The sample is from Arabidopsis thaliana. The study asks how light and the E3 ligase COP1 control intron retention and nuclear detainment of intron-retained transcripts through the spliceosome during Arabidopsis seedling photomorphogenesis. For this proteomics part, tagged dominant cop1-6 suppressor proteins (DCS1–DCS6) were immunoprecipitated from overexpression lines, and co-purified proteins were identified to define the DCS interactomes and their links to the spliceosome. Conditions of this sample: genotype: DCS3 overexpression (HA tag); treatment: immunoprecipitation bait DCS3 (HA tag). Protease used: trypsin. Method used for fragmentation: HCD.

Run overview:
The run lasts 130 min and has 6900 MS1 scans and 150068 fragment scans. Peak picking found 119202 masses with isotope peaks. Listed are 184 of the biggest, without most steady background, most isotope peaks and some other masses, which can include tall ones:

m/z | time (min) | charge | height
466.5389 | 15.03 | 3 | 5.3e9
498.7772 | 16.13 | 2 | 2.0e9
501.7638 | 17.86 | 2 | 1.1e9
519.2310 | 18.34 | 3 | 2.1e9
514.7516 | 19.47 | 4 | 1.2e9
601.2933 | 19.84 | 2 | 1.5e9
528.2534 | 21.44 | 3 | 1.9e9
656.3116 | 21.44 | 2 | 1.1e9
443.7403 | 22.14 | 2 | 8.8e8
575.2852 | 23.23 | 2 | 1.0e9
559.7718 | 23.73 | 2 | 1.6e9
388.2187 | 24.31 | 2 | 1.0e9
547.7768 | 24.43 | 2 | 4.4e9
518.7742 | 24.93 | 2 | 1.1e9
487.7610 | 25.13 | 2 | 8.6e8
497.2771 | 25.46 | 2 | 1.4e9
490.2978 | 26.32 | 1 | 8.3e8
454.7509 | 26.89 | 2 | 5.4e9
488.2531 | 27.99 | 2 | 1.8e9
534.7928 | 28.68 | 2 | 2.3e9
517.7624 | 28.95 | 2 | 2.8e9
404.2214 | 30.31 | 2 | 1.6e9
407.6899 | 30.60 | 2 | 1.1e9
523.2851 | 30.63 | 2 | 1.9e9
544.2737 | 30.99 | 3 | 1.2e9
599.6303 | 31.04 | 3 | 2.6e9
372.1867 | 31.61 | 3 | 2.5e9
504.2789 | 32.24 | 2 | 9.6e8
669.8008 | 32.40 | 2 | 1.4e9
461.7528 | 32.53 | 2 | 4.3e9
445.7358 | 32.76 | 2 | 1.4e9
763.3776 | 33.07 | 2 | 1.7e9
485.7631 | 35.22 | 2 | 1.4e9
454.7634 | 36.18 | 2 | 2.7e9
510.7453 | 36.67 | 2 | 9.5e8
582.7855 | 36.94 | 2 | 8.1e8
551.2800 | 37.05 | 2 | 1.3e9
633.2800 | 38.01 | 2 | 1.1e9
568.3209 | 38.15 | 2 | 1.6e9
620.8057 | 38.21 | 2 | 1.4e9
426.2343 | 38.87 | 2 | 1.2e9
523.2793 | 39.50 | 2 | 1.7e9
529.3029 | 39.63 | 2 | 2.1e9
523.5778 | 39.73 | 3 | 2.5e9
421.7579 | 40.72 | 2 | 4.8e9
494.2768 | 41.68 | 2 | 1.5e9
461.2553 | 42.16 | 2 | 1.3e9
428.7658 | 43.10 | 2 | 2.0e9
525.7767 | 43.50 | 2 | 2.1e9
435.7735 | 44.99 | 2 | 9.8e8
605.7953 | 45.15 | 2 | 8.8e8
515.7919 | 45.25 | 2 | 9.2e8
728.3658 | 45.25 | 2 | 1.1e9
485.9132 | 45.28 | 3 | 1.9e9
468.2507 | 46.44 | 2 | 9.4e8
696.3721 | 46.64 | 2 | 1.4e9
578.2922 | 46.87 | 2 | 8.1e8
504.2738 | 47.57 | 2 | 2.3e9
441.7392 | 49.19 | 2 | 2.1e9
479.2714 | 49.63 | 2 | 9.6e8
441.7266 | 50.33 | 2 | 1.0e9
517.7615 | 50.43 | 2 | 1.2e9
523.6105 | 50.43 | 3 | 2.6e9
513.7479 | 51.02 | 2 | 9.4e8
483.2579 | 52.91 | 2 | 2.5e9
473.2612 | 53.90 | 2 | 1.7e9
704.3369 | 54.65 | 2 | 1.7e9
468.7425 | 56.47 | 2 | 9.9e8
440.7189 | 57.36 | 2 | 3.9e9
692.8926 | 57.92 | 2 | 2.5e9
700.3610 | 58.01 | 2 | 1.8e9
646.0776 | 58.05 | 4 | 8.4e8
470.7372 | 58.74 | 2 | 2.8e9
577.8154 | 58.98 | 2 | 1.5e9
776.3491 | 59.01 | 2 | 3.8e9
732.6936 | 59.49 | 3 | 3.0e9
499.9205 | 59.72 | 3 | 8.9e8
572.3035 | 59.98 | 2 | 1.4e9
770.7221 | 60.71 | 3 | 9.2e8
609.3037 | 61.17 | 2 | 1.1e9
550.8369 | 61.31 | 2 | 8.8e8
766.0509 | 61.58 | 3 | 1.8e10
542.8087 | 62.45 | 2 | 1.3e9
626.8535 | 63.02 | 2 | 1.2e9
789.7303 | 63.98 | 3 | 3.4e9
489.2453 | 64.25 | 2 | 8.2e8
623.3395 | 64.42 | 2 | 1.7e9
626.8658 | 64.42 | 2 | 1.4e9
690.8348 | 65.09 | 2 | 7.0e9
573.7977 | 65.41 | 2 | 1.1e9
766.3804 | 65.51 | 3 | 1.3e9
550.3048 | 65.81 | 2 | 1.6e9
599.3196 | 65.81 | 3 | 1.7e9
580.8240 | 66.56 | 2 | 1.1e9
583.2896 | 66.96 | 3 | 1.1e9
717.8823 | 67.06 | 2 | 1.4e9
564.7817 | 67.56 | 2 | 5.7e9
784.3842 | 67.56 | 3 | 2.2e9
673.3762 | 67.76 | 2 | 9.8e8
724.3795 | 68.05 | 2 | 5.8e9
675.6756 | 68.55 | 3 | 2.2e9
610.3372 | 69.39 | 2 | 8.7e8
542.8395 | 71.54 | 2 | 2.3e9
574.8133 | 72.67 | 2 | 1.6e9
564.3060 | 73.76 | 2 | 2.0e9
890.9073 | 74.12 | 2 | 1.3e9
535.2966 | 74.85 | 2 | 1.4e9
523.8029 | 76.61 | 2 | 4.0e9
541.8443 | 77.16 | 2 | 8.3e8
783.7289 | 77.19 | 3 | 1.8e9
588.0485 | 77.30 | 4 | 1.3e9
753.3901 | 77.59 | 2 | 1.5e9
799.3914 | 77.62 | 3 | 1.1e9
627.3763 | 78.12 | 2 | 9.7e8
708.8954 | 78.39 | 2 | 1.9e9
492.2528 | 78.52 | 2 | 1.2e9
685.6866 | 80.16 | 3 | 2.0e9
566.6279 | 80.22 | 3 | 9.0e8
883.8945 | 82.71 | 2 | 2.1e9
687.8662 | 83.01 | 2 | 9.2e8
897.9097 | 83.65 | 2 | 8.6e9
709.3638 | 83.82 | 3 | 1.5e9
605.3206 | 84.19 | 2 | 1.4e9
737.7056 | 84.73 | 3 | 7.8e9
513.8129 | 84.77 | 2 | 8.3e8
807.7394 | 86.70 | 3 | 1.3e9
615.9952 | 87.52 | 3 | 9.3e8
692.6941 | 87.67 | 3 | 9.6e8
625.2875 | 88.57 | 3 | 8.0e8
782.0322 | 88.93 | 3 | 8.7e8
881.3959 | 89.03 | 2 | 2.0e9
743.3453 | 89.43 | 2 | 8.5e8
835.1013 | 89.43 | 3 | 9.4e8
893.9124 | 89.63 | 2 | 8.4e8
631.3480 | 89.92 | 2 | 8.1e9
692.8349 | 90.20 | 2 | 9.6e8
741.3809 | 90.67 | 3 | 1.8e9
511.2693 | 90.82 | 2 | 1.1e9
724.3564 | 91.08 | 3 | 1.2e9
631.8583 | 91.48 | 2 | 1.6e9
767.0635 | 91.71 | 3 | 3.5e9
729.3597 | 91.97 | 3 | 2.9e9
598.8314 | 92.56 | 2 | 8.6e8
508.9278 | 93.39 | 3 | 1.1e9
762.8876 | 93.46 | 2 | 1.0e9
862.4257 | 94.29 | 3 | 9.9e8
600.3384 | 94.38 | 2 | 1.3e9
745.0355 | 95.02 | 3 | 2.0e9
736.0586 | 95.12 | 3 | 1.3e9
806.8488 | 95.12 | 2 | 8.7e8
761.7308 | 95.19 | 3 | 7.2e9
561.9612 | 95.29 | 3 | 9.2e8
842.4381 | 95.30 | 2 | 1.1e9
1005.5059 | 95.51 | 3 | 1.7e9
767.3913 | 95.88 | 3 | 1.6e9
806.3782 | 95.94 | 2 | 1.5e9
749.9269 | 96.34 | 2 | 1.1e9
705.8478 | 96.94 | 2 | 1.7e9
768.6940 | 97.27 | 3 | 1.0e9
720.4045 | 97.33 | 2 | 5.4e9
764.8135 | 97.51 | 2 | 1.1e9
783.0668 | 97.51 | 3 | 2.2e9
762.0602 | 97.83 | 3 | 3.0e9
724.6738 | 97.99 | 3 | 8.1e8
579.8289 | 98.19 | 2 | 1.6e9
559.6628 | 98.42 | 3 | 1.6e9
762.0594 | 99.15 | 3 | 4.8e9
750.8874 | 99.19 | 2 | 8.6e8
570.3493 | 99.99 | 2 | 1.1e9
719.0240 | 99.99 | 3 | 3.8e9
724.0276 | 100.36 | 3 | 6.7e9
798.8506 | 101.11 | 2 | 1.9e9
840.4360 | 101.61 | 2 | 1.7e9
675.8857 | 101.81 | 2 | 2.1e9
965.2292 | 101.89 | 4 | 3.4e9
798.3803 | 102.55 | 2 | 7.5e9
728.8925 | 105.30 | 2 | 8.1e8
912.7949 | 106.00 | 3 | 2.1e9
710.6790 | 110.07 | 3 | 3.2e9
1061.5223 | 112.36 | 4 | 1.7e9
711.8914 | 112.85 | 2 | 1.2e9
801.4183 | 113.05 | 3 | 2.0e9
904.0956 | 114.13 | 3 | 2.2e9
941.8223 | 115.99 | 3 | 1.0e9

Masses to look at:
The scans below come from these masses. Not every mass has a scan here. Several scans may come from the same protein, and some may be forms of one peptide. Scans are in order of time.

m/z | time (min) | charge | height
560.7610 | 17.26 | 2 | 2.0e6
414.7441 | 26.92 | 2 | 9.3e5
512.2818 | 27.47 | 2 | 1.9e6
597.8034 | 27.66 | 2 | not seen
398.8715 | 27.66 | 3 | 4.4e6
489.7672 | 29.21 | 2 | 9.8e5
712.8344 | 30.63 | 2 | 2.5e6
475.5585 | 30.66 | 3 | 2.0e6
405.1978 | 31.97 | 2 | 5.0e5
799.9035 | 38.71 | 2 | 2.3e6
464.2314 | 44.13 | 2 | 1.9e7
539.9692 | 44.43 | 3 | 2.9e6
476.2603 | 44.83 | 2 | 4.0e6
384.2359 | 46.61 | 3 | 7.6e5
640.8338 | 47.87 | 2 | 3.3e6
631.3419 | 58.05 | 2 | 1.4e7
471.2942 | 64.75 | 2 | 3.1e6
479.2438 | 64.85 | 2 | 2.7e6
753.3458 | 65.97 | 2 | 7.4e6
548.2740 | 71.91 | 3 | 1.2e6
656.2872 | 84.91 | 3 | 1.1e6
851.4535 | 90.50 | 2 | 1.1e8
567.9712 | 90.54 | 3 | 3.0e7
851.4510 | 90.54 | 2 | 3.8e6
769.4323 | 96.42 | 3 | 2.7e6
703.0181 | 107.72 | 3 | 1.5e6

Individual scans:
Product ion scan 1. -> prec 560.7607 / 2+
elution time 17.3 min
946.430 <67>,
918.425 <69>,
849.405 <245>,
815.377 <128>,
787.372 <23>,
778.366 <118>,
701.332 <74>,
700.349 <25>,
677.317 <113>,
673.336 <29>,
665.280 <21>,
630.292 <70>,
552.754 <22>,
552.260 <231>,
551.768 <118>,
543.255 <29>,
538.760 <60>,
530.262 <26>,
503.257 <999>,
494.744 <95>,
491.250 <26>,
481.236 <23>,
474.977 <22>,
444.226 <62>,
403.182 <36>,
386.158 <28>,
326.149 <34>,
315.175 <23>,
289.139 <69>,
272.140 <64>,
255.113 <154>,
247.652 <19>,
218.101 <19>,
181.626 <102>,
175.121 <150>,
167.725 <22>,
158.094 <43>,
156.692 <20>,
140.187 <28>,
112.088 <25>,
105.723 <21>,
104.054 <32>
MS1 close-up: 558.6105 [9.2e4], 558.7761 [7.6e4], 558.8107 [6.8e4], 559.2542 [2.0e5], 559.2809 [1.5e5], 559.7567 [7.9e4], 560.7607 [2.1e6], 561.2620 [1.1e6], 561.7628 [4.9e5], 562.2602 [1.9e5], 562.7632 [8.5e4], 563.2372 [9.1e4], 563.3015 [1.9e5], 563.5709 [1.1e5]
Proposed peptides:
  DRATDAANMR	confident, 99%
Protein: Probable glycerol-3-phosphate acyltransferase 8 (GPAT8, Q5XF03)
Peak labels: immonium M at 104.05 | immonium R-NH3 at 112.09 | y1-NH3 at 158.09 | y1 at 175.12 | b2-NH3 at 255.11 | b2 at 272.14 | y2-NH3 at 289.14 | b3-NH3 at 326.15 | y3-NH3 at 403.18 | b4 at 444.23 | y4 at 491.25 | y9-NH3++ at 494.74 | y9++ at 503.26 | parent-H2O++ at 551.77 | parent-NH3++ at 552.26 | b6 at 630.29 | a7 at 673.34 | y6 at 677.32 | b7 at 701.33 | y7 at 778.37 | b8 at 815.38 | y8 at 849.41 | a9 at 918.43 | b9 at 946.43

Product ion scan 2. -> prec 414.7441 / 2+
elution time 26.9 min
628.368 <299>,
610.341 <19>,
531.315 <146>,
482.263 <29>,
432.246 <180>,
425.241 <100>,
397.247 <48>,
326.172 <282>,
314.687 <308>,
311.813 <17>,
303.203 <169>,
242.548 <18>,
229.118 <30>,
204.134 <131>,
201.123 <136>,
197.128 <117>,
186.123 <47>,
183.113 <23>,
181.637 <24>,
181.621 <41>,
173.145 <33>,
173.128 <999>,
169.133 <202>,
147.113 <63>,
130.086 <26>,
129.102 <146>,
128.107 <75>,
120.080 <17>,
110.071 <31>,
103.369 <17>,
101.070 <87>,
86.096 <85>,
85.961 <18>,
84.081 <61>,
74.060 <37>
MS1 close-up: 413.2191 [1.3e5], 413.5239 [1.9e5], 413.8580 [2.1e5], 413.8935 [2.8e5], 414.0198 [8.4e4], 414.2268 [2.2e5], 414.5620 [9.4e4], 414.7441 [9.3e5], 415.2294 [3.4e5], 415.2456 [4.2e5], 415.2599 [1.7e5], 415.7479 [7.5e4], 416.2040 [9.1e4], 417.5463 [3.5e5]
Proposed peptides:
  TVPVEVGK	confident, 99%
Protein: Lysine-specific demethylase JMJ30 (JMJ30, Q8RWR1)
Peak labels: a1 at 74.06 | immonium K-NH3 at 84.08 | y1-H2O at 129.10 | y1-NH3 at 130.09 | y1 at 147.11 | internal VP-CO at 169.13 | a2 at 173.13 | b2-H2O at 183.11 | y2-H2O at 186.12 | internal VP at 197.13 | b2 at 201.12 | y2 at 204.13 | internal VE at 229.12 | y3 at 303.20 | y6++ at 314.69 | internal PVE at 326.17 | b4 at 397.25 | internal VPVE at 425.24 | y4 at 432.25 | internal PVEVG at 482.26 | y5 at 531.32 | y6 at 628.37

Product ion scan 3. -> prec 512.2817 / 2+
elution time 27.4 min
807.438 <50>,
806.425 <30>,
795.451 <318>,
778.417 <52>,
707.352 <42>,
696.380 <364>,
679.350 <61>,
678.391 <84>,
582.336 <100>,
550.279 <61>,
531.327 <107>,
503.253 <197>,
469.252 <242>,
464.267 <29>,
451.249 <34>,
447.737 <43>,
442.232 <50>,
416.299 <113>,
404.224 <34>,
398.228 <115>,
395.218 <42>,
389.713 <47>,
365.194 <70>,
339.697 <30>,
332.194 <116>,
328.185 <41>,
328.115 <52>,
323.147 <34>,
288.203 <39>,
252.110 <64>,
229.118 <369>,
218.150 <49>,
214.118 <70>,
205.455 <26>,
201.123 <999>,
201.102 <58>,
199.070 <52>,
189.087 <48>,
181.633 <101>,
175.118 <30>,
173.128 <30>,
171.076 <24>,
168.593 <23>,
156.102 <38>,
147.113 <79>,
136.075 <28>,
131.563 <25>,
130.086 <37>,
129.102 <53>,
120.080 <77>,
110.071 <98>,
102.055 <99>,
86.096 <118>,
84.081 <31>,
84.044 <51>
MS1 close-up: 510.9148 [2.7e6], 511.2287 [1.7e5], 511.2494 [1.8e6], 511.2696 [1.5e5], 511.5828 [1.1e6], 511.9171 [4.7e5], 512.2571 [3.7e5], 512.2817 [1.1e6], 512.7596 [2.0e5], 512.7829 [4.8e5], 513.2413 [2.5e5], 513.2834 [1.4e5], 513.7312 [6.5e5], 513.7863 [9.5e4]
Proposed peptides:
  DIVNIHNAK	confident, 99%
Protein: Bifunctional D-cysteine desulfhydrase/1-aminocyclopropane-1-carboxylate deaminase, mitochondrial (DCD, F4HYF3)
Peak labels: immonium K-NH3 at 84.08 | immonium L/I at 86.10 | immonium H at 110.07 | y1-H2O at 129.10 | y1-NH3 at 130.09 | y1 at 147.11 | a2 at 201.12 | internal VN at 214.12 | y2 at 218.15 | b2 at 229.12 | internal HN at 252.11 | internal HNA at 323.15 | b3 at 328.19 | y3 at 332.19 | internal NIH at 365.19 | y7-NH3++ at 389.71 | y7++ at 398.23 | b4 at 442.23 | y4 at 469.25 | y5 at 582.34 | y6-NH3 at 679.35 | y6 at 696.38 | y7-NH3 at 778.42 | y7 at 795.45 | b7 at 806.43

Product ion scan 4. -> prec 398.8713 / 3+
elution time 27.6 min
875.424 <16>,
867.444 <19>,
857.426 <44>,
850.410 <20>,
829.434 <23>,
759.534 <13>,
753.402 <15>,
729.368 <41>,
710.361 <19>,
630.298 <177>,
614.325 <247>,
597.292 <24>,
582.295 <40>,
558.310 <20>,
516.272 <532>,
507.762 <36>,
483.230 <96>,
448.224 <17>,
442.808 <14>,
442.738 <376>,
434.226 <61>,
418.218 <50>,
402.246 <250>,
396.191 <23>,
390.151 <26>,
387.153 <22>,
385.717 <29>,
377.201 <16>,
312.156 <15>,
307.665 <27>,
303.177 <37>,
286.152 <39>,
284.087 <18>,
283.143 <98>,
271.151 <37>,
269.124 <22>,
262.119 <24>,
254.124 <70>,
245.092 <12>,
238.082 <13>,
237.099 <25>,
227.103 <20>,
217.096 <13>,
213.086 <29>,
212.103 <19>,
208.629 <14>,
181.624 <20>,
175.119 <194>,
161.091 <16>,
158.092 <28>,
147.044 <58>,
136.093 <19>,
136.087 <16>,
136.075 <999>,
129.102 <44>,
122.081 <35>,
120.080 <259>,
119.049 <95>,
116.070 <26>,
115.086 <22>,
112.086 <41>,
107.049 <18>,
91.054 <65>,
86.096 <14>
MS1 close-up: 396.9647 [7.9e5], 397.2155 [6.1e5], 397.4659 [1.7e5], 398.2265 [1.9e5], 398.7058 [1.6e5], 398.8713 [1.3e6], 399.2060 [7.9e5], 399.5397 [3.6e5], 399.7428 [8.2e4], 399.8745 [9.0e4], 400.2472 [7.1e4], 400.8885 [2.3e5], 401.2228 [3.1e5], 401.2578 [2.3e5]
Proposed peptides:
  YFNRPDVQR	confident, 99%
Protein: Serine carboxypeptidase 24 (SCPL24, Q9M099)
Peak labels: immonium R-NH3 at 112.09 | immonium F at 120.08 | immonium Y at 136.08 | y1-NH3 at 158.09 | y1 at 175.12 | internal PD at 213.09 | internal FN at 262.12 | internal NR at 271.15 | a2 at 283.14 | y2-NH3 at 286.15 | y2 at 303.18 | y5++ at 307.67 | internal PDV at 312.16 | y6-NH3++ at 377.20 | y6++ at 385.72 | y3 at 402.25 | internal FNR at 418.22 | y7-NH3++ at 434.23 | y7++ at 442.74 | internal NRPD at 483.23 | y8-NH3++ at 507.76 | y8++ at 516.27 | y5-NH3 at 597.29 | y5 at 614.33 | y6-NH3 at 753.40 | y7-NH3 at 867.44

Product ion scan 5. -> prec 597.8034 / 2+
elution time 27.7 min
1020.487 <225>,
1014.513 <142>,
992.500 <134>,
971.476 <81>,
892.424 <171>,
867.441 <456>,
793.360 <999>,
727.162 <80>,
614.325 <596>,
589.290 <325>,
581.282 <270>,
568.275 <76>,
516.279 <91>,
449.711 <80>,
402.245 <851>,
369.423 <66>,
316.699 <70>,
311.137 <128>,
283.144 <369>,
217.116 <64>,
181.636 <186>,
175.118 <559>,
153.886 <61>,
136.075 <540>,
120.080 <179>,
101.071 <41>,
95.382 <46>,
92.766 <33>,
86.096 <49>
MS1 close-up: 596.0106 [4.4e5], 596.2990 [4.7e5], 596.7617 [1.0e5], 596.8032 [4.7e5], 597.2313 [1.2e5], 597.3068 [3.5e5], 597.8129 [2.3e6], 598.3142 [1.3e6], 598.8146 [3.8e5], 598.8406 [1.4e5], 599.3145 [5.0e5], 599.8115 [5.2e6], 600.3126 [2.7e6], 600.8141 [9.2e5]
The same neutral mass as scan 4, at another charge and at about the same time. Shared peaks include that scan's y1, y3 and y5.
Proposed peptides:
  YFNRPDVQR	confident, 99%
Protein: Serine carboxypeptidase 24 (SCPL24, Q9M099)
Peak labels: immonium Q at 101.07 | immonium F at 120.08 | immonium Y at 136.08 | y1 at 175.12 | a2 at 283.14 | b2 at 311.14 | y3 at 402.25 | b4 at 581.28 | parent-NH3++ at 589.29 | y5 at 614.33 | b6 at 793.36 | y7-NH3 at 867.44 | b7 at 892.42 | y8-NH3 at 1014.51 | b8 at 1020.49

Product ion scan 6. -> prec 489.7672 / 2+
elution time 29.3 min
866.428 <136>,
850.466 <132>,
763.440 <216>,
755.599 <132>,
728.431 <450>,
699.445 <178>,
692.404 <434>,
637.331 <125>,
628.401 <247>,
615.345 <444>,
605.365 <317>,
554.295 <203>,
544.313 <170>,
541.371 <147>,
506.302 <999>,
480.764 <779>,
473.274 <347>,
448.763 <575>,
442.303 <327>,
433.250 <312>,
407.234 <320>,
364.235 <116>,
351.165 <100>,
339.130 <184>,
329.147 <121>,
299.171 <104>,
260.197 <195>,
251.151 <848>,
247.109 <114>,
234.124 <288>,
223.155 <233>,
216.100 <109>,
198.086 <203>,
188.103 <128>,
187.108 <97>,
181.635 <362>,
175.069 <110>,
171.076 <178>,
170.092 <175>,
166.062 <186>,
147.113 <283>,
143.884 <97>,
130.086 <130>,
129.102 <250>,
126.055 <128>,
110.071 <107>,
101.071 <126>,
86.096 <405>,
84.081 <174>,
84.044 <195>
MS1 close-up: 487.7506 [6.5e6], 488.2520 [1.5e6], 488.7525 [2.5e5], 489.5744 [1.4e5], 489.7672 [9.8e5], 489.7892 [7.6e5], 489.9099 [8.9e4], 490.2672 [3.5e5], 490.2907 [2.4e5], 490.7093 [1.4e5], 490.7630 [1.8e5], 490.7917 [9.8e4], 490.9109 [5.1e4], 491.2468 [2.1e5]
Proposed peptides:
  QSASVVM[+15.9949]IK	confident, 99%
Protein: Monodehydroascorbate reductase 4, peroxisomal (MDAR4, Q9LK94)
Peak labels: immonium Q-NH3 at 84.04 | immonium K-NH3 at 84.08 | immonium L/I at 86.10 | a1 at 101.07 | y1-H2O at 129.10 | y1-NH3 at 130.09 | y1 at 147.11 | a2 at 188.10 | b2-H2O at 198.09 | b2 at 216.10 | y2 at 260.20 | y3 at 407.23 | y4-CH4SO at 442.30 | parent-H2O++ at 480.76 | y4 at 506.30 | y5-CH4SO at 541.37 | b6-H2O at 554.30 | y5 at 605.37 | y6-CH4SO at 628.40 | y6 at 692.40 | y7-CH4SO at 699.45 | y7 at 763.44 | y8 at 850.47

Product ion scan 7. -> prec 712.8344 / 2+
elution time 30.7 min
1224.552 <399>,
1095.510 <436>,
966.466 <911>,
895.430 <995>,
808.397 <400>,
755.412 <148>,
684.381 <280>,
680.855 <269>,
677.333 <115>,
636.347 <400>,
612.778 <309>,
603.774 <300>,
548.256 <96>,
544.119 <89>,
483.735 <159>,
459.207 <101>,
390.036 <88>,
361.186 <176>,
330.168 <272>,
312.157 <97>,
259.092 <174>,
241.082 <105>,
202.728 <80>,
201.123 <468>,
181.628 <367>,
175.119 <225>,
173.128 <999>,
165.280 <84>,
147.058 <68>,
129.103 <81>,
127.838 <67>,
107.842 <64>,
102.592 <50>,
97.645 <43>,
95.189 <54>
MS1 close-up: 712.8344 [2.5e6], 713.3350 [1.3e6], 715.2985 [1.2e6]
Proposed peptides:
  SLEEASGDFKGER	confident, 99%
Protein: Lysine-specific demethylase JMJ30 (JMJ30, Q8RWR1)
Peak labels: a2 at 173.13 | y1 at 175.12 | b2 at 201.12 | internal EE-H2O at 241.08 | internal EE at 259.09 | b3-H2O at 312.16 | b3 at 330.17 | y3 at 361.19 | b4 at 459.21 | y9++ at 483.74 | y10++ at 548.26 | y11-H2O++ at 603.77 | y11++ at 612.78 | y5 at 636.35 | y7 at 808.40 | y8 at 895.43 | y9 at 966.47 | y10 at 1095.51 | y11 at 1224.55

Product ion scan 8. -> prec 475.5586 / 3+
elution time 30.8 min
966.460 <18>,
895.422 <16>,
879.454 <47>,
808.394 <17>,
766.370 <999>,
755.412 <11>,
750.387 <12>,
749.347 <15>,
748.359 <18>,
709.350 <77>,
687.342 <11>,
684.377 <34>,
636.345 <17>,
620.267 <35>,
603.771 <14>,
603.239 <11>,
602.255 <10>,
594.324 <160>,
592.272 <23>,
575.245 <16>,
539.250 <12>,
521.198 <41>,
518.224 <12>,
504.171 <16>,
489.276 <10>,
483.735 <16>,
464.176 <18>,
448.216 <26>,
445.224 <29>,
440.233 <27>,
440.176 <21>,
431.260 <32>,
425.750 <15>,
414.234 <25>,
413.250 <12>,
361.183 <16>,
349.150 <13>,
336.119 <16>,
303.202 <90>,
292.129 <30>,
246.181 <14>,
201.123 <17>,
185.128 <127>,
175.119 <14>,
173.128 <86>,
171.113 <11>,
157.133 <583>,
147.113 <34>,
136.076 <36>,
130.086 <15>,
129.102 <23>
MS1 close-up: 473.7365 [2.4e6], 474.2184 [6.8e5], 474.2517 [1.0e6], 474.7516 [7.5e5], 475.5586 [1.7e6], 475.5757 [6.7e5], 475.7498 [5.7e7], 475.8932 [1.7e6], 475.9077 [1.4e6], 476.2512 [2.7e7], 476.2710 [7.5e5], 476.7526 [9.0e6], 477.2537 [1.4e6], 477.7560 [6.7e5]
Same neutral mass as scan 7, in a different charge state and at about the same time. Recurring here: scan 7's b2, y1, y3, y5, y7, y8, y9 and y9++.
Proposed peptides:
  SLEEASGDFKGER	probable, 90%
Protein: Lysine-specific demethylase JMJ30 (JMJ30, Q8RWR1)
Peak labels: a2 at 173.13 | y1 at 175.12 | b2 at 201.12 | y3 at 361.18 | y8++ at 448.22 | y9++ at 483.74 | y4 at 489.28 | y10-H2O++ at 539.25 | y11-H2O++ at 603.77 | y5 at 636.35 | y7 at 808.39 | y8 at 895.42 | y9 at 966.46
Probably co-isolated: ALGDYQGVK (2+), giving y1 at 147.11 | b2 at 185.13 | y2 at 246.18 | y3 at 303.20 | y4 at 431.26 | y5 at 594.32 | y6 at 709.35 | y7 at 766.37 | y8 at 879.45

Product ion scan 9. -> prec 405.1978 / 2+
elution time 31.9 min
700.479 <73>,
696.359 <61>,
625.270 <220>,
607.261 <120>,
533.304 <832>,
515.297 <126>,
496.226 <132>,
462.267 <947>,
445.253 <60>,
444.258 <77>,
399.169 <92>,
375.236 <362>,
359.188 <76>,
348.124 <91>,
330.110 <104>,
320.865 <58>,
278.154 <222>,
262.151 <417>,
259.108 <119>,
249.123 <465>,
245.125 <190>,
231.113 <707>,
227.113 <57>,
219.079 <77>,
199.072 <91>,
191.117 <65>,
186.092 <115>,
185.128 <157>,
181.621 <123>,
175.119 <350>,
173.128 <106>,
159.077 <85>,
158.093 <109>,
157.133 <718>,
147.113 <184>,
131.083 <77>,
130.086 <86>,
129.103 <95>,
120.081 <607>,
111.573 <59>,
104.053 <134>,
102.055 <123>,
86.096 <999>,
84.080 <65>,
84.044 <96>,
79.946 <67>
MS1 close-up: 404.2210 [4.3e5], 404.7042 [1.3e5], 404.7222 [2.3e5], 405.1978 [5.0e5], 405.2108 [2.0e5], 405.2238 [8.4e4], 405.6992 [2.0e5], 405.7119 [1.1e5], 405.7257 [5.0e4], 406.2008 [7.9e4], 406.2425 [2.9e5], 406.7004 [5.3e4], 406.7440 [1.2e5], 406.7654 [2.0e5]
Proposed peptides: no reliable match

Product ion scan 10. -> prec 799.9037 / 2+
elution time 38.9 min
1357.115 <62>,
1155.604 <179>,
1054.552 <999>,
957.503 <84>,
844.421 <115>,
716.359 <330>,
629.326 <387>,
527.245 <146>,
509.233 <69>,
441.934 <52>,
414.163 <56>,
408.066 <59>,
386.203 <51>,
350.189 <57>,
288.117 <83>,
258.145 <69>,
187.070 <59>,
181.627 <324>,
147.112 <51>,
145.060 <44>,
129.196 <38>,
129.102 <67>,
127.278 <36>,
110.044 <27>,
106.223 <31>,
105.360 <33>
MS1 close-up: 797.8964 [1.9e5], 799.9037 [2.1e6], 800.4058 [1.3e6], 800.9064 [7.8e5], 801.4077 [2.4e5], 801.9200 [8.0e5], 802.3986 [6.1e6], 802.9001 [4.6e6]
Proposed peptides:
  LGSGETPLQSPEQQK	confident, 99%
Protein: Nuclear pore complex protein NUP1 (NUP1, Q9CAF4)
Peak labels: y1-H2O at 129.10 | internal GS at 145.06 | y1 at 147.11 | internal GE at 187.07 | b3 at 258.15 | internal GET at 288.12 | y3-NH3 at 386.20 | b6-H2O at 527.25 | y5 at 629.33 | y6 at 716.36 | y7 at 844.42 | y8 at 957.50 | y9 at 1054.55 | y10 at 1155.60

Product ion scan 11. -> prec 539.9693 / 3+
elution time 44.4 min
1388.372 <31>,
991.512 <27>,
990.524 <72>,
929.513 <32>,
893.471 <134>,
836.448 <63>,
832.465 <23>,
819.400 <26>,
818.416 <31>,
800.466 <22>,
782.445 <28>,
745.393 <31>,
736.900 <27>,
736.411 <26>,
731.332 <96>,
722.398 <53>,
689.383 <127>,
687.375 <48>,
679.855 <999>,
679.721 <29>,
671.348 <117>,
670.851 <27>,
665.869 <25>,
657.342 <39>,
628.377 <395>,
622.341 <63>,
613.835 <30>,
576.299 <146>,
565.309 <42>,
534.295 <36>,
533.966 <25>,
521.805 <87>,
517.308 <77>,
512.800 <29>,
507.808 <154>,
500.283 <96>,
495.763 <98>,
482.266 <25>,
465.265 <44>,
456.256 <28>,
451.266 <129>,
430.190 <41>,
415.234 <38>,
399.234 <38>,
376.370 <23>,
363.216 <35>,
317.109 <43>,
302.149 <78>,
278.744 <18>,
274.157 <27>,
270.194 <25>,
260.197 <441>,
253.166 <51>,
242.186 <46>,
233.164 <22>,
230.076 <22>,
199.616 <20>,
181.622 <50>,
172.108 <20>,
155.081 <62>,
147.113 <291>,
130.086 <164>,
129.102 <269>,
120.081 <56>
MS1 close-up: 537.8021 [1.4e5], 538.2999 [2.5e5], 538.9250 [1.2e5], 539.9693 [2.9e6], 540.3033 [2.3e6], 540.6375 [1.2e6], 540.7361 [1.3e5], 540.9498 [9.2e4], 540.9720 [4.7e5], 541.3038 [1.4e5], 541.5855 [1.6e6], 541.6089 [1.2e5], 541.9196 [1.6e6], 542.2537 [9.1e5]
Proposed peptides:
  LRETKPGFLSNDLK	confident, 99%
Protein: Spliceosome associated protein-like (F17L22.120, Q9SVT1)
Peak labels: immonium F at 120.08 | y1-H2O at 129.10 | y1-NH3 at 130.09 | y1 at 147.11 | internal PG at 155.08 | internal ND at 230.08 | y2-H2O at 242.19 | b2-NH3 at 253.17 | y2 at 260.20 | b2 at 270.19 | internal PGF at 302.15 | internal SND at 317.11 | b6++ at 363.22 | b3 at 399.23 | internal PGFL at 415.23 | internal LSND at 430.19 | b8-H2O++ at 456.26 | b8++ at 465.27 | b4-H2O at 482.27 | y9++ at 495.76 | b4 at 500.28 | b9-H2O++ at 512.80 | b9++ at 521.81 | parent-H2O+++ at 533.97 | parent-NH3+++ at 534.30 | y5 at 576.30 | b11-NH3++ at 613.84 | b11++ at 622.34 | b5 at 628.38 | b12-H2O++ at 670.85 | b12-NH3++ at 671.35 | b12++ at 679.86 | y6 at 689.38 | b7 at 782.45 | y7 at 836.45 | y8 at 893.47 | b8 at 929.51 | y9 at 990.52

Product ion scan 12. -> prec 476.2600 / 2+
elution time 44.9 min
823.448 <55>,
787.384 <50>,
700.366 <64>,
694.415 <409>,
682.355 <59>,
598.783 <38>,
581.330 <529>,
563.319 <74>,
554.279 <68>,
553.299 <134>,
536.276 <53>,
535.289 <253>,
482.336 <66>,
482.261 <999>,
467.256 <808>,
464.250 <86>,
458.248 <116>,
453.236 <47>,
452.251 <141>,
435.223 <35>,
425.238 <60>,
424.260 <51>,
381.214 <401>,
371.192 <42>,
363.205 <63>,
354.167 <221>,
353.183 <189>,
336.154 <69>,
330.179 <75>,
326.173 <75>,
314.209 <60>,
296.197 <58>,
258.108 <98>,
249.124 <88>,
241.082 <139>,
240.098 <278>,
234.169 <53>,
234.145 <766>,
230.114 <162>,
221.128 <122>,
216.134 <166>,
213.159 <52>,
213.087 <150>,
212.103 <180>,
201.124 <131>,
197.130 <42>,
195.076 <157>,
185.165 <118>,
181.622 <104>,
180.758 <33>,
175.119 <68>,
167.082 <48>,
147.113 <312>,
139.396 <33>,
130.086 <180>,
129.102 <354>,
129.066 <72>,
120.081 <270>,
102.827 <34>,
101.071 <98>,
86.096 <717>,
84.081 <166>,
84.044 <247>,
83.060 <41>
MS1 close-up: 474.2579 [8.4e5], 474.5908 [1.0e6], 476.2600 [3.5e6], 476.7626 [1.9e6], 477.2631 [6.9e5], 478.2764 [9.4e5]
Proposed peptides:
  QELVTFSK	confident, 99%
Protein: Lysine-specific demethylase JMJ30 (JMJ30, Q8RWR1)
Peak labels: immonium E-H2O at 84.04 | immonium K-NH3 at 84.08 | immonium L/I at 86.10 | a1 at 101.07 | immonium F at 120.08 | y1-H2O at 129.10 | y1-NH3 at 130.09 | y1 at 147.11 | internal LV-CO at 185.17 | internal VT at 201.12 | internal LV at 213.16 | y2-H2O at 216.13 | internal TF-CO at 221.13 | a2 at 230.11 | y2 at 234.15 | b2-H2O at 240.10 | b2-NH3 at 241.08 | internal TF at 249.12 | b2 at 258.11 | internal LVT-H2O at 296.20 | internal LVT at 314.21 | internal TFS at 336.15 | b3-H2O at 353.18 | b3-NH3 at 354.17 | y3-H2O at 363.21 | b3 at 371.19 | y3 at 381.21 | internal VTFS at 435.22 | b4-H2O at 452.25 | b4-NH3 at 453.24 | y4-H2O at 464.25 | parent-H2O++ at 467.26 | y4 at 482.26 | b5-H2O at 553.30 | b5-NH3 at 554.28 | y5-H2O at 563.32 | y5 at 581.33 | y6 at 694.42 | b6-H2O at 700.37

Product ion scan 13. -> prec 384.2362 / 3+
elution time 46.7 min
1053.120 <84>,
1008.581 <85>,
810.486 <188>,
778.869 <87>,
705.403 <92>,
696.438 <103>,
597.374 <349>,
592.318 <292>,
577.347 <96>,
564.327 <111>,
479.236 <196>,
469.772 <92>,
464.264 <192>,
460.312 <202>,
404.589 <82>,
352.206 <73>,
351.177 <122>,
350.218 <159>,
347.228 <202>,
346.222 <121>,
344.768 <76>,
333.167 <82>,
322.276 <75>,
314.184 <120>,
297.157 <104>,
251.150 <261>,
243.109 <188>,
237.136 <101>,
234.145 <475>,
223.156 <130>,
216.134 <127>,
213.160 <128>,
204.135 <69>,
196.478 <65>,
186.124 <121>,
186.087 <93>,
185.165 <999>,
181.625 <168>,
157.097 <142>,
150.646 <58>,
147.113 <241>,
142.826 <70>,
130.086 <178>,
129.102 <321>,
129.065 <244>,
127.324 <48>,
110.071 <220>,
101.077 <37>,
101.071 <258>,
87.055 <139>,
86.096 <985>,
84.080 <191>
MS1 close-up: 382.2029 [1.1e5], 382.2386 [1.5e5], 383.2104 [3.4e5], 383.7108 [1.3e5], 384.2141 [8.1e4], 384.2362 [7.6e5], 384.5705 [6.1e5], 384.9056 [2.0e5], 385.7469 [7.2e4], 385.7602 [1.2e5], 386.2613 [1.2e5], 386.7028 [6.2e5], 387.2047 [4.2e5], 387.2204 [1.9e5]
Proposed peptides:
  LVGANVHLISK	confident, 99%
Protein: Bifunctional D-cysteine desulfhydrase/1-aminocyclopropane-1-carboxylate deaminase, mitochondrial (DCD, F4HYF3)
Peak labels: immonium K-NH3 at 84.08 | immonium L/I at 86.10 | immonium N at 87.06 | internal GA-CO at 101.07 | immonium H at 110.07 | internal GA at 129.07 | y1-H2O at 129.10 | y1-NH3 at 130.09 | y1 at 147.11 | internal VG at 157.10 | a2 at 185.17 | internal AN at 186.09 | b2 at 213.16 | y2-H2O at 216.13 | internal HL-CO at 223.16 | y2 at 234.15 | internal VH at 237.14 | internal GAN at 243.11 | internal HL at 251.15 | y3 at 347.23 | internal VHL at 350.22 | internal NVH at 351.18 | y4 at 460.31 | internal NVHL at 464.26 | y9++ at 469.77 | y5 at 597.37 | y6 at 696.44 | y7 at 810.49

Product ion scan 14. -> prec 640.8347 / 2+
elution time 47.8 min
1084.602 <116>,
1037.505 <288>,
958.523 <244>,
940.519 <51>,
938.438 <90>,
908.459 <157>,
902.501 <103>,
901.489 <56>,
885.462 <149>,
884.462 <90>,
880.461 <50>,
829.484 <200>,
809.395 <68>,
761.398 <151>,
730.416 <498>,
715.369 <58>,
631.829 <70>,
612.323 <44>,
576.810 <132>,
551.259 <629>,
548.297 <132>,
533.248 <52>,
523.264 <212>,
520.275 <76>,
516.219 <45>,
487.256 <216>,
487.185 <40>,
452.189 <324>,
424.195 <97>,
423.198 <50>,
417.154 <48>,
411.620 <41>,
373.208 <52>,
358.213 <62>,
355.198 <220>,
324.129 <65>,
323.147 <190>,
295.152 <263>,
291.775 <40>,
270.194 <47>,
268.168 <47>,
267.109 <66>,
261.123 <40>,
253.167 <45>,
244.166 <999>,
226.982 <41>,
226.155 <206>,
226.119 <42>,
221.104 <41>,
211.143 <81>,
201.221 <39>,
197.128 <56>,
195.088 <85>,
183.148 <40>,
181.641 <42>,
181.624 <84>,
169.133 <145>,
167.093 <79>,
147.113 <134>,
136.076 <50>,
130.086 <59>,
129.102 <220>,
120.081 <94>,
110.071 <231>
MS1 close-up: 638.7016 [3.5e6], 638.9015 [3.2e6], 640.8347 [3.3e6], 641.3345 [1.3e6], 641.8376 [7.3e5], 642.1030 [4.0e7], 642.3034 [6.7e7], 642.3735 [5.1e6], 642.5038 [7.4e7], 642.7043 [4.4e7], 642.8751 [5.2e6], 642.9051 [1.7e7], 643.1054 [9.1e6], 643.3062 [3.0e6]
Proposed peptides:
  GAGHEVPLFEPK	confident, 99%
Protein: Serine carboxypeptidase 24 (SCPL24, Q9M099)
Peak labels: immonium H at 110.07 | immonium F at 120.08 | y1-H2O at 129.10 | y1-NH3 at 130.09 | y1 at 147.11 | internal GH-CO at 167.09 | internal VP-CO at 169.13 | internal PL-CO at 183.15 | internal GH at 195.09 | internal VP at 197.13 | internal PL at 211.14 | y2-H2O at 226.16 | y2 at 244.17 | internal HE at 267.11 | a4 at 295.15 | b4 at 323.15 | internal GHE at 324.13 | y3-H2O at 355.20 | internal PLF at 358.21 | y3 at 373.21 | internal GHEV at 423.20 | a5 at 424.20 | b5 at 452.19 | internal PLFE at 487.26 | y4 at 520.28 | a6 at 523.26 | b6-H2O at 533.25 | y9++ at 548.30 | b6 at 551.26 | y10++ at 576.81 | y11++ at 612.32 | parent-H2O++ at 631.83 | y6 at 730.42 | b8 at 761.40 | y7 at 829.48 | b9 at 908.46 | y8-H2O at 940.52 | y8 at 958.52 | b10 at 1037.51

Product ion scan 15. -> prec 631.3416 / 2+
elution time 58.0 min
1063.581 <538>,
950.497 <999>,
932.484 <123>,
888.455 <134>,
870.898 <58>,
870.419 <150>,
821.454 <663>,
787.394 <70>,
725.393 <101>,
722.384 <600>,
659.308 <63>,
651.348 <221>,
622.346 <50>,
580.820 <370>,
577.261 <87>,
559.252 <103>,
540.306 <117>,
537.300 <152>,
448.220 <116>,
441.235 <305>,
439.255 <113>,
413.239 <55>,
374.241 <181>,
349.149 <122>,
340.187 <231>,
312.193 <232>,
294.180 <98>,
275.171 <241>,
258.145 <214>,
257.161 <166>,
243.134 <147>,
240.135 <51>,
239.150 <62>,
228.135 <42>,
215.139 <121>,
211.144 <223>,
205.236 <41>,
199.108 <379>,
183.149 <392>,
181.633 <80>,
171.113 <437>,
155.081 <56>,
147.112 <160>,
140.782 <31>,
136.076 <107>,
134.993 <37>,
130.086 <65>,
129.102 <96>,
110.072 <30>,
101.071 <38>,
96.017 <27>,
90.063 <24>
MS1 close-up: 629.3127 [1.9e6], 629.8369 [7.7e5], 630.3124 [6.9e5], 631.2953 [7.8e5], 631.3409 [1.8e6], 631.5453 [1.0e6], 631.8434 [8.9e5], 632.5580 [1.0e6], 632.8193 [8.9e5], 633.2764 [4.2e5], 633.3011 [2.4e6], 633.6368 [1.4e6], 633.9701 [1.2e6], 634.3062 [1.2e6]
Proposed peptides:
  TPIEVANYVQK	confident, 99%
Protein: Probable glycerol-3-phosphate acyltransferase 8 (GPAT8, Q5XF03)
Peak labels: immonium Q at 101.07 | y1-H2O at 129.10 | y1-NH3 at 130.09 | immonium Y at 136.08 | y1 at 147.11 | a2 at 171.11 | internal PI-CO at 183.15 | b2 at 199.11 | internal PI at 211.14 | internal IE-CO at 215.14 | internal VQ at 228.14 | internal IE at 243.13 | y2-H2O at 257.16 | y2-NH3 at 258.15 | y2 at 275.17 | b3-H2O at 294.18 | b3 at 312.19 | internal PIE at 340.19 | internal ANY at 349.15 | y3 at 374.24 | a4 at 413.24 | internal PIEV at 439.26 | b4 at 441.24 | internal VANY at 448.22 | y4 at 537.30 | b5 at 540.31 | y10++ at 580.82 | y5 at 651.35 | y6 at 722.38 | y7 at 821.45 | b8 at 888.46 | y8-H2O at 932.48 | y8 at 950.50 | y9 at 1063.58

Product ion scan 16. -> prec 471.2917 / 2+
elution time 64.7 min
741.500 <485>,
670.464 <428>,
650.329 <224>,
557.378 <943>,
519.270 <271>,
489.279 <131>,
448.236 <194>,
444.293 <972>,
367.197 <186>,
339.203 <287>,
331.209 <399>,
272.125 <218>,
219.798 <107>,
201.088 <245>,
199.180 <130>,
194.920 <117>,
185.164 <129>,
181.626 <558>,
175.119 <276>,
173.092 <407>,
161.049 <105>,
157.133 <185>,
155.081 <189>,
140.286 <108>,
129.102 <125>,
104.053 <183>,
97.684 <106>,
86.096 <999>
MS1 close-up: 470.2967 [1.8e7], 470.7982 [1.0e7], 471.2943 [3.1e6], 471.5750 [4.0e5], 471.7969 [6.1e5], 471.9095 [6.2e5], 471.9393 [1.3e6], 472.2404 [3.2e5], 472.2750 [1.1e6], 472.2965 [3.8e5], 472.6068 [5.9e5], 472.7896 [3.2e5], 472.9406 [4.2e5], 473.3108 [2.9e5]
Proposed peptides:
  EAALILGVR	confident, 99%
Protein: Mitochondrial import inner membrane translocase subunit TIM14-1 (TIM14-1, Q8RV04) (or a close relative)
Peak labels: immonium L/I at 86.10 | a2 at 173.09 | y1 at 175.12 | b2 at 201.09 | b3 at 272.13 | y3 at 331.21 | b4-H2O at 367.20 | y4 at 444.29 | y5 at 557.38 | y6 at 670.46 | y7 at 741.50

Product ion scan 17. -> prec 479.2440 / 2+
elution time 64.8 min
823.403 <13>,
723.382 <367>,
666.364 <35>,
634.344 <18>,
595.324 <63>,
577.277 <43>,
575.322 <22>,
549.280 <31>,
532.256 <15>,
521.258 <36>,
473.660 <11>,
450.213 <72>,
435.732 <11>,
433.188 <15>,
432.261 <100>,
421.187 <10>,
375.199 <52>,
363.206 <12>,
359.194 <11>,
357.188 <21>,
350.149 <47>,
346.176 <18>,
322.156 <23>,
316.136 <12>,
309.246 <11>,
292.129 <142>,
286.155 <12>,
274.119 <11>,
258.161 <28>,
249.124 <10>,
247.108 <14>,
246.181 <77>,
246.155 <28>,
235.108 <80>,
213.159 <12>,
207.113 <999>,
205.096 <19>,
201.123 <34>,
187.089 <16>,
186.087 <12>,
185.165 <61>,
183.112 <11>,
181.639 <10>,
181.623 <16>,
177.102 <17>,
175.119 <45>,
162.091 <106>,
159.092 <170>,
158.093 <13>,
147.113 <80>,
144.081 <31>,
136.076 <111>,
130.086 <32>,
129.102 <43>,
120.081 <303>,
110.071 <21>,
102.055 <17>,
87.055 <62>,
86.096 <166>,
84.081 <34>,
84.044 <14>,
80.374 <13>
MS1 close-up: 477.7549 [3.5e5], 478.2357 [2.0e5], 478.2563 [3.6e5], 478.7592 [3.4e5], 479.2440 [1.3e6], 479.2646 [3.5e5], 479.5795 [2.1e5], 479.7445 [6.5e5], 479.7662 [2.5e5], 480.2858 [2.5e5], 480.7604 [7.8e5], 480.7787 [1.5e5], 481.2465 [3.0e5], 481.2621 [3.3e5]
Proposed peptides:
  SFGAYWVK	confident, 99%
Protein: Monodehydroascorbate reductase 4, peroxisomal (MDAR4, Q9LK94)
Peak labels: immonium K-NH3 at 84.08 | immonium F at 120.08 | y1-H2O at 129.10 | y1-NH3 at 130.09 | immonium Y at 136.08 | y1 at 147.11 | immonium W at 159.09 | internal FG-CO at 177.10 | internal FG at 205.10 | a2 at 207.11 | b2 at 235.11 | y2 at 246.18 | internal WV-CO at 258.16 | b3-H2O at 274.12 | internal WV at 286.16 | b3 at 292.13 | internal YW-CO at 322.16 | internal YW at 350.15 | internal AYW at 421.19 | y3 at 432.26 | y7++ at 435.73 | y4 at 595.32 | y5 at 666.36 | y6 at 723.38

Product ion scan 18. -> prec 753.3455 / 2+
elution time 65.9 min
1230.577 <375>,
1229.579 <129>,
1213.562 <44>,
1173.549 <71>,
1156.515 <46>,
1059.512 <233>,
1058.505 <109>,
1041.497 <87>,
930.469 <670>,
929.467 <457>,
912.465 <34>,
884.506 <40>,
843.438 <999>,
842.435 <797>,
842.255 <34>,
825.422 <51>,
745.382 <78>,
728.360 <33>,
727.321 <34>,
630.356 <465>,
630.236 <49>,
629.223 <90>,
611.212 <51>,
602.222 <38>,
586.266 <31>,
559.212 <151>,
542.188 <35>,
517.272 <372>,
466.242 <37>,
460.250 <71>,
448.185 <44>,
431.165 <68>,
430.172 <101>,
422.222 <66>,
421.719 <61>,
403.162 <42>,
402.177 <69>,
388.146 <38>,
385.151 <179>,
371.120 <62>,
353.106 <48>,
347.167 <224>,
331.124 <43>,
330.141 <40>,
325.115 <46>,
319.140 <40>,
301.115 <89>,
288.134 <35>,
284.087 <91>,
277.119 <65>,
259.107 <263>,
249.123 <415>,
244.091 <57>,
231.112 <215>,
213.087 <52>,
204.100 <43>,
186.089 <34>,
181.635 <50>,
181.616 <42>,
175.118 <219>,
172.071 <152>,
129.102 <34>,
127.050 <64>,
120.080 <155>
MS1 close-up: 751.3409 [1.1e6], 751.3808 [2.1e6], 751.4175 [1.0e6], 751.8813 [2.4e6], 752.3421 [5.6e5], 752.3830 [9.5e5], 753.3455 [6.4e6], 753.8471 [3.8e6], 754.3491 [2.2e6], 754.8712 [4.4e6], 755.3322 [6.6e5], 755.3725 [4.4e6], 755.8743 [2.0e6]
Proposed peptides:
  EFGNESPDLGLGDR	confident, 99%
Protein: Probable glycerol-3-phosphate acyltransferase 8 (GPAT8, Q5XF03)
Peak labels: immonium F at 120.08 | internal GN at 172.07 | y1 at 175.12 | internal PD at 213.09 | internal NE at 244.09 | a2 at 249.12 | b2-H2O at 259.11 | b2 at 277.12 | internal GNE at 301.12 | internal FGN at 319.14 | y3-NH3 at 330.14 | internal NES at 331.12 | y3 at 347.17 | internal GNES at 388.15 | y8++ at 421.72 | y8++ 13C at 422.22 | b4-H2O at 430.17 | b4 at 448.19 | y4 at 460.25 | y5 at 517.27 | b5-H2O at 559.21 | y6 at 630.36 | y7-NH3 at 728.36 | y7 at 745.38 | y8 at 842.44 | y9 at 929.47 | y10 at 1058.51 | y12 at 1229.58

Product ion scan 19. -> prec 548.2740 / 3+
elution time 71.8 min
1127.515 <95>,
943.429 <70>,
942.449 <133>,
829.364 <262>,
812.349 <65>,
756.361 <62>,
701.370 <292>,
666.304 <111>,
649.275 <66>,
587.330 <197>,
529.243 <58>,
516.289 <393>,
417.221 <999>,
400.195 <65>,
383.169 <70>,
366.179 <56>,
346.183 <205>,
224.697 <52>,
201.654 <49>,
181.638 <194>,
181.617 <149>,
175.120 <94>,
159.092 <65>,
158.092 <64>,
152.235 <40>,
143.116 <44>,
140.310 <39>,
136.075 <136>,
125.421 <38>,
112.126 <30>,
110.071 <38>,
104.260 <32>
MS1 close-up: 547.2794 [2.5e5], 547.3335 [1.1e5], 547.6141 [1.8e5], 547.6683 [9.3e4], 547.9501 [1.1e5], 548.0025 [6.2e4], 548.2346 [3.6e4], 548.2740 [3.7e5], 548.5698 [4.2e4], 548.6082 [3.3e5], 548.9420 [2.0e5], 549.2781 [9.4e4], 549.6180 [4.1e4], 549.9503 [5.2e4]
Proposed peptides:
  WNHLDYLNAVAGNR	confident, 99%
Protein: Lysine-specific demethylase JMJ30 (JMJ30, Q8RWR1)
Peak labels: immonium H at 110.07 | immonium Y at 136.08 | y1-NH3 at 158.09 | immonium W at 159.09 | y1 at 175.12 | y3 at 346.18 | internal HLD at 366.18 | y4-NH3 at 400.20 | y4 at 417.22 | y5 at 516.29 | internal HLDY at 529.24 | y6 at 587.33 | b5-NH3 at 649.28 | b5 at 666.30 | y7 at 701.37 | b6 at 829.36 | b7 at 942.45

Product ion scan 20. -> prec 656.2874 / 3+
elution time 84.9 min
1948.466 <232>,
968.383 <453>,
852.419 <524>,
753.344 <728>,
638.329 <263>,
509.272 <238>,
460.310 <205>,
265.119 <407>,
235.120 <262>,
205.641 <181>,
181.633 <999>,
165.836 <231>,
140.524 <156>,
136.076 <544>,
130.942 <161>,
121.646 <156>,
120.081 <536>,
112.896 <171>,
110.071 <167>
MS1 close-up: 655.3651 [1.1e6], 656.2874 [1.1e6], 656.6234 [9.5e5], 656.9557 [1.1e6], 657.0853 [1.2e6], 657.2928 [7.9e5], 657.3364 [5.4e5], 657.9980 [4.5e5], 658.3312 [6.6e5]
Proposed peptides:
  YEPHYDYFVDEFNTK	probable, 90%
Protein: Probable prolyl 4-hydroxylase 3 (P4H3, Q9LN20)
Peak labels: immonium H at 110.07 | immonium F at 120.08 | immonium Y at 136.08 | internal PH at 235.12 | a2 at 265.12 | y4 at 509.27 | y6 at 753.34 | y7 at 852.42 | b7 at 968.38

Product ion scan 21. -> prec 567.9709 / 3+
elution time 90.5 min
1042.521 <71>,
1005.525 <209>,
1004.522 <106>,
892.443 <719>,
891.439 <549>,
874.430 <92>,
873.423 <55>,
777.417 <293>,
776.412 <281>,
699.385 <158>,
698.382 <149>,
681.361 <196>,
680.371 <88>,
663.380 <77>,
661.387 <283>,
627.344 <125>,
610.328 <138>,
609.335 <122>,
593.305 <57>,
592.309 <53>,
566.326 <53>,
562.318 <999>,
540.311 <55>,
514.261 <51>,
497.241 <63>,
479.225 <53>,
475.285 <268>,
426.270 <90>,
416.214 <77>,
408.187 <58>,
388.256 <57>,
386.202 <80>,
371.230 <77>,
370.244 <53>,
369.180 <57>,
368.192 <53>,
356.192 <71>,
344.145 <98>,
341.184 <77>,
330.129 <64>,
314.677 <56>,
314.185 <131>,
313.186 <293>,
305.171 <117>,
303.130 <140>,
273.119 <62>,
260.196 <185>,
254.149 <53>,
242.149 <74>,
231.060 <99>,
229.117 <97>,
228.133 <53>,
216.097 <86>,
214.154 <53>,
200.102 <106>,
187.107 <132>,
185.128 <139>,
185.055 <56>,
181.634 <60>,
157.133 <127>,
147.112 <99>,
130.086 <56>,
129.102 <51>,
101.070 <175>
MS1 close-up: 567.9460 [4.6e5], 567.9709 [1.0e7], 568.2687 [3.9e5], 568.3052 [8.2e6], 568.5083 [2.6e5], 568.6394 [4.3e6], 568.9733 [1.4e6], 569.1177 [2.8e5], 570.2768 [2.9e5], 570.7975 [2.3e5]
Proposed peptides:
  IAQLNSAIDDVSSQLK	confident, 99%
Protein: hypothetical protein (AT9943_LOCUS3095, A0A7G2DYR0)
Peak labels: immonium Q at 101.07 | y1-H2O at 129.10 | y1-NH3 at 130.09 | y1 at 147.11 | a2 at 157.13 | b2 at 185.13 | internal VS at 187.11 | internal AQ at 200.10 | internal QL-CO at 214.15 | internal SQ at 216.10 | internal LN at 228.13 | internal ID at 229.12 | internal DD at 231.06 | internal QL at 242.15 | y2 at 260.20 | internal NSA at 273.12 | internal SSQ at 303.13 | b3 at 313.19 | internal DDV at 330.13 | internal IDD at 344.15 | internal QLN at 356.19 | y3-H2O at 370.24 | y3-NH3 at 371.23 | internal LNSA at 386.20 | y3 at 388.26 | internal SSQL at 416.21 | b4 at 426.27 | y4 at 475.29 | b5 at 540.31 | y5 at 562.32 | b6-H2O at 609.34 | b6 at 627.34 | y6 at 661.39 | b7-H2O at 680.37 | b7-NH3 at 681.36 | b7 at 698.38 | y7 at 776.41 | y8-H2O at 873.42 | y8 at 891.44 | y9 at 1004.52

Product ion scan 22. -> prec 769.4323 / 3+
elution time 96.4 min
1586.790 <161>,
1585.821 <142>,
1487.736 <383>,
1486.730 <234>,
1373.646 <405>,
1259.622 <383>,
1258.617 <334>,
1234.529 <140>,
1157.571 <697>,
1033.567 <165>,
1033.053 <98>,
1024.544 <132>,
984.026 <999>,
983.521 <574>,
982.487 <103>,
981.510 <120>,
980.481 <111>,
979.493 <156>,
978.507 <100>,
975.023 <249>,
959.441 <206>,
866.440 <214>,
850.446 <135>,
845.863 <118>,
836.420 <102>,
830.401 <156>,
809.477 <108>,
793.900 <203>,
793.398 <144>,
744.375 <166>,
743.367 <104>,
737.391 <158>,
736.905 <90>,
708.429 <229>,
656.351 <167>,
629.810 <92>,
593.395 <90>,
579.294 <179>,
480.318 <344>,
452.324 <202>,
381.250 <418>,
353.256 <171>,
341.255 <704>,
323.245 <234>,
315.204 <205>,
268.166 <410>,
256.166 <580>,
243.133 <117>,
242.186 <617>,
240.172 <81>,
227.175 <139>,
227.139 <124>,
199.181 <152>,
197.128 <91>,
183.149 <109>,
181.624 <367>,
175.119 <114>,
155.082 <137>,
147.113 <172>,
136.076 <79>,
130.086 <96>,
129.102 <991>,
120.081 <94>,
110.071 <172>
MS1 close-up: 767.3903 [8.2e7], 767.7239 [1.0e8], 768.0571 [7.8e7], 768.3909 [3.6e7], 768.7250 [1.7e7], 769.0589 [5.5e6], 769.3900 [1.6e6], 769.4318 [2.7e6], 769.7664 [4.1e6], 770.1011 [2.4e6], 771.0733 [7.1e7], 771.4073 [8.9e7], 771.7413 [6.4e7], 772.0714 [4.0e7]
Proposed peptides:
  LKVPGLLVIDTPGHESFTNLR	probable, 90%
  LKVPGILVIDTPGHESFTNLR	unlikely, 5%
The sequence fits with Ile and with Leu.
Protein: Eukaryotic translation initiation factor 5B (AT9943_LOCUS5686, A0A7G2E3E1)
Peak labels for the leading candidate: immonium H at 110.07 | immonium F at 120.08 | y1 at 175.12 | b2 at 242.19 | internal PGL at 268.17 | b3-H2O at 323.25 | b3 at 341.26 | internal PGLL at 381.25 | internal PGLLV at 480.32 | y10++ at 579.29 | y11++ at 629.81 | y6 at 737.39 | y14++ at 793.40 | y14++ 13C at 793.90 | y7 at 866.44 | y18-NH3++ at 975.02 | y18++ at 983.52 | y18++ 13C at 984.03 | y19-NH3++ at 1024.54 | y19++ at 1033.05 | y10 at 1157.57 | y11 at 1258.62 | y11 13C at 1259.62 | y12 at 1373.65 | y13 at 1486.73 | y13 13C at 1487.74 | y14 at 1585.82

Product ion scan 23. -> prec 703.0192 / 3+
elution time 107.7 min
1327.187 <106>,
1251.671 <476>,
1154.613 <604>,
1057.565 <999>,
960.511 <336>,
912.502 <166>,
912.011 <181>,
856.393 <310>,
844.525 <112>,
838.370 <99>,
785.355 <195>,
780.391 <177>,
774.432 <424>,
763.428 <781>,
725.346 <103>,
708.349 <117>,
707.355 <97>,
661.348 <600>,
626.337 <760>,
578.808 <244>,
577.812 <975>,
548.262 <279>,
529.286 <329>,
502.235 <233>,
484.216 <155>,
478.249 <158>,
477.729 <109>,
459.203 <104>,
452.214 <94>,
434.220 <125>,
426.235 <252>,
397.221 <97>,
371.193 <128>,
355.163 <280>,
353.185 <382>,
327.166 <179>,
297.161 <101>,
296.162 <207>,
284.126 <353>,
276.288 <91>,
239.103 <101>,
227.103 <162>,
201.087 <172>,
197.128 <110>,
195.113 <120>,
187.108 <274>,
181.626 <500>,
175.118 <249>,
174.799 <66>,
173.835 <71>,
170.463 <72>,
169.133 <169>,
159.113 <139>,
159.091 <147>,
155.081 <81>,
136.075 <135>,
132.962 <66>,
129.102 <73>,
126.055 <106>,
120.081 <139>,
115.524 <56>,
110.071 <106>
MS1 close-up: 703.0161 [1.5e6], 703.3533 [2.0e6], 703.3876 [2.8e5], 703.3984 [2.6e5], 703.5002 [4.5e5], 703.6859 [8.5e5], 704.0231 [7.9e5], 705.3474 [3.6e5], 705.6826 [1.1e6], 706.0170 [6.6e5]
Proposed peptides:
  EALGMPEGAPPPWLINMQR	confident, 99%
Protein: Spliceosome associated protein-like (F17L22.120, Q9SVT1)
Peak labels: immonium W at 159.09 | y1 at 175.12 | internal PP at 195.11 | b2 at 201.09 | internal PE at 227.10 | internal PEG at 284.13 | b3-H2O at 296.16 | b4-H2O at 353.19 | internal PEGA at 355.16 | b4 at 371.19 | y3 at 434.22 | internal PEGAP at 452.21 | internal PPPW at 478.25 | b5 at 502.24 | y8++ at 529.29 | y4 at 548.26 | y9++ at 577.81 | y10++ at 626.34 | y5 at 661.35 | y6 at 774.43 | b8 at 785.36 | b9 at 856.39 | y7 at 960.51 | y8 at 1057.57 | y9 at 1154.61 | y10 at 1251.67

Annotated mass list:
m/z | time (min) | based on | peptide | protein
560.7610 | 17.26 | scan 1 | DRATDAANMR | GPAT8
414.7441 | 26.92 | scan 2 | TVPVEVGK | JMJ30
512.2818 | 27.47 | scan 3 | DIVNIHNAK | DCD
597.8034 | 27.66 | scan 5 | YFNRPDVQR | SCPL24
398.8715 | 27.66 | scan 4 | YFNRPDVQR | SCPL24
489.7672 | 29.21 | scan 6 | QSASVVM[+15.9949]IK | MDAR4
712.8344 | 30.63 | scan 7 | SLEEASGDFKGER | JMJ30
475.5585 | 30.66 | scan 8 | SLEEASGDFKGER | JMJ30
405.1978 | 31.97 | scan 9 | unknown | -
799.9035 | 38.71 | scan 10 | LGSGETPLQSPEQQK | NUP1
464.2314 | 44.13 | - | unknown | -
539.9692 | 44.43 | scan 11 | LRETKPGFLSNDLK | F17L22.120
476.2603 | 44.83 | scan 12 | QELVTFSK | JMJ30
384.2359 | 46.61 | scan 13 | LVGANVHLISK | DCD
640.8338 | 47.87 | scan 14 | GAGHEVPLFEPK | SCPL24
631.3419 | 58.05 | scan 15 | TPIEVANYVQK | GPAT8
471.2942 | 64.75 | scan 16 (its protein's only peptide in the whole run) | EAALILGVR | TIM14-1 (or a close relative) (rests on one peptide)
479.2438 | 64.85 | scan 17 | SFGAYWVK | MDAR4
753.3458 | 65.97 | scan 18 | EFGNESPDLGLGDR | GPAT8
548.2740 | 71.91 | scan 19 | WNHLDYLNAVAGNR | JMJ30
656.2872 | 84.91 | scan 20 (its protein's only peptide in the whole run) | YEPHYDYFVDEFNTK | P4H3 (rests on one peptide)
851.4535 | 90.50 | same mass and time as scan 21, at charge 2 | IAQLNSAIDDVSSQLK | hypothetical protein (A0A7G2DYR0)
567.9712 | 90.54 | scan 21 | IAQLNSAIDDVSSQLK | hypothetical protein (A0A7G2DYR0)
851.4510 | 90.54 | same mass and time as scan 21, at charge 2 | IAQLNSAIDDVSSQLK | hypothetical protein (A0A7G2DYR0)
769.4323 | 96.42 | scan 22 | LKVPGLLVIDTPGHESFTNLR | Eukaryotic translation initiation factor 5B (A0A7G2E3E1)
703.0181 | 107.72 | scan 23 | EALGMPEGAPPPWLINMQR | F17L22.120

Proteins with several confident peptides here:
- Scans 1, 15 and 18: 3 peptides of Probable glycerol-3-phosphate acyltransferase 8 (GPAT8, Q5XF03). These scans cover residues 184-197, 352-361 and 453-463 of its 500 residues.
- Scans 2, 7, 8, 12 and 19: 4 peptides of Lysine-specific demethylase JMJ30 (JMJ30, Q8RWR1). These scans cover residues 139-151, 225-246 and 255-262 of its 429 residues.
- Scans 3 and 13: 2 peptides of Bifunctional D-cysteine desulfhydrase/1-aminocyclopropane-1-carboxylate deaminase, mitochondrial (DCD, F4HYF3). These scans cover residues 163-173 and 295-303 of its 401 residues.
- Scans 4, 5 and 14: 2 peptides of Serine carboxypeptidase 24 (SCPL24, Q9M099). These scans cover residues 325-333 and 435-446 of its 465 residues.
- Scans 6 and 17: 2 peptides of Monodehydroascorbate reductase 4, peroxisomal (MDAR4, Q9LK94). These scans cover residues 373-380 and 448-456 of its 488 residues.
- Scans 11 and 23: 2 peptides of Spliceosome associated protein-like (F17L22.120, Q9SVT1). These scans cover residues 380-412 of its 700 residues.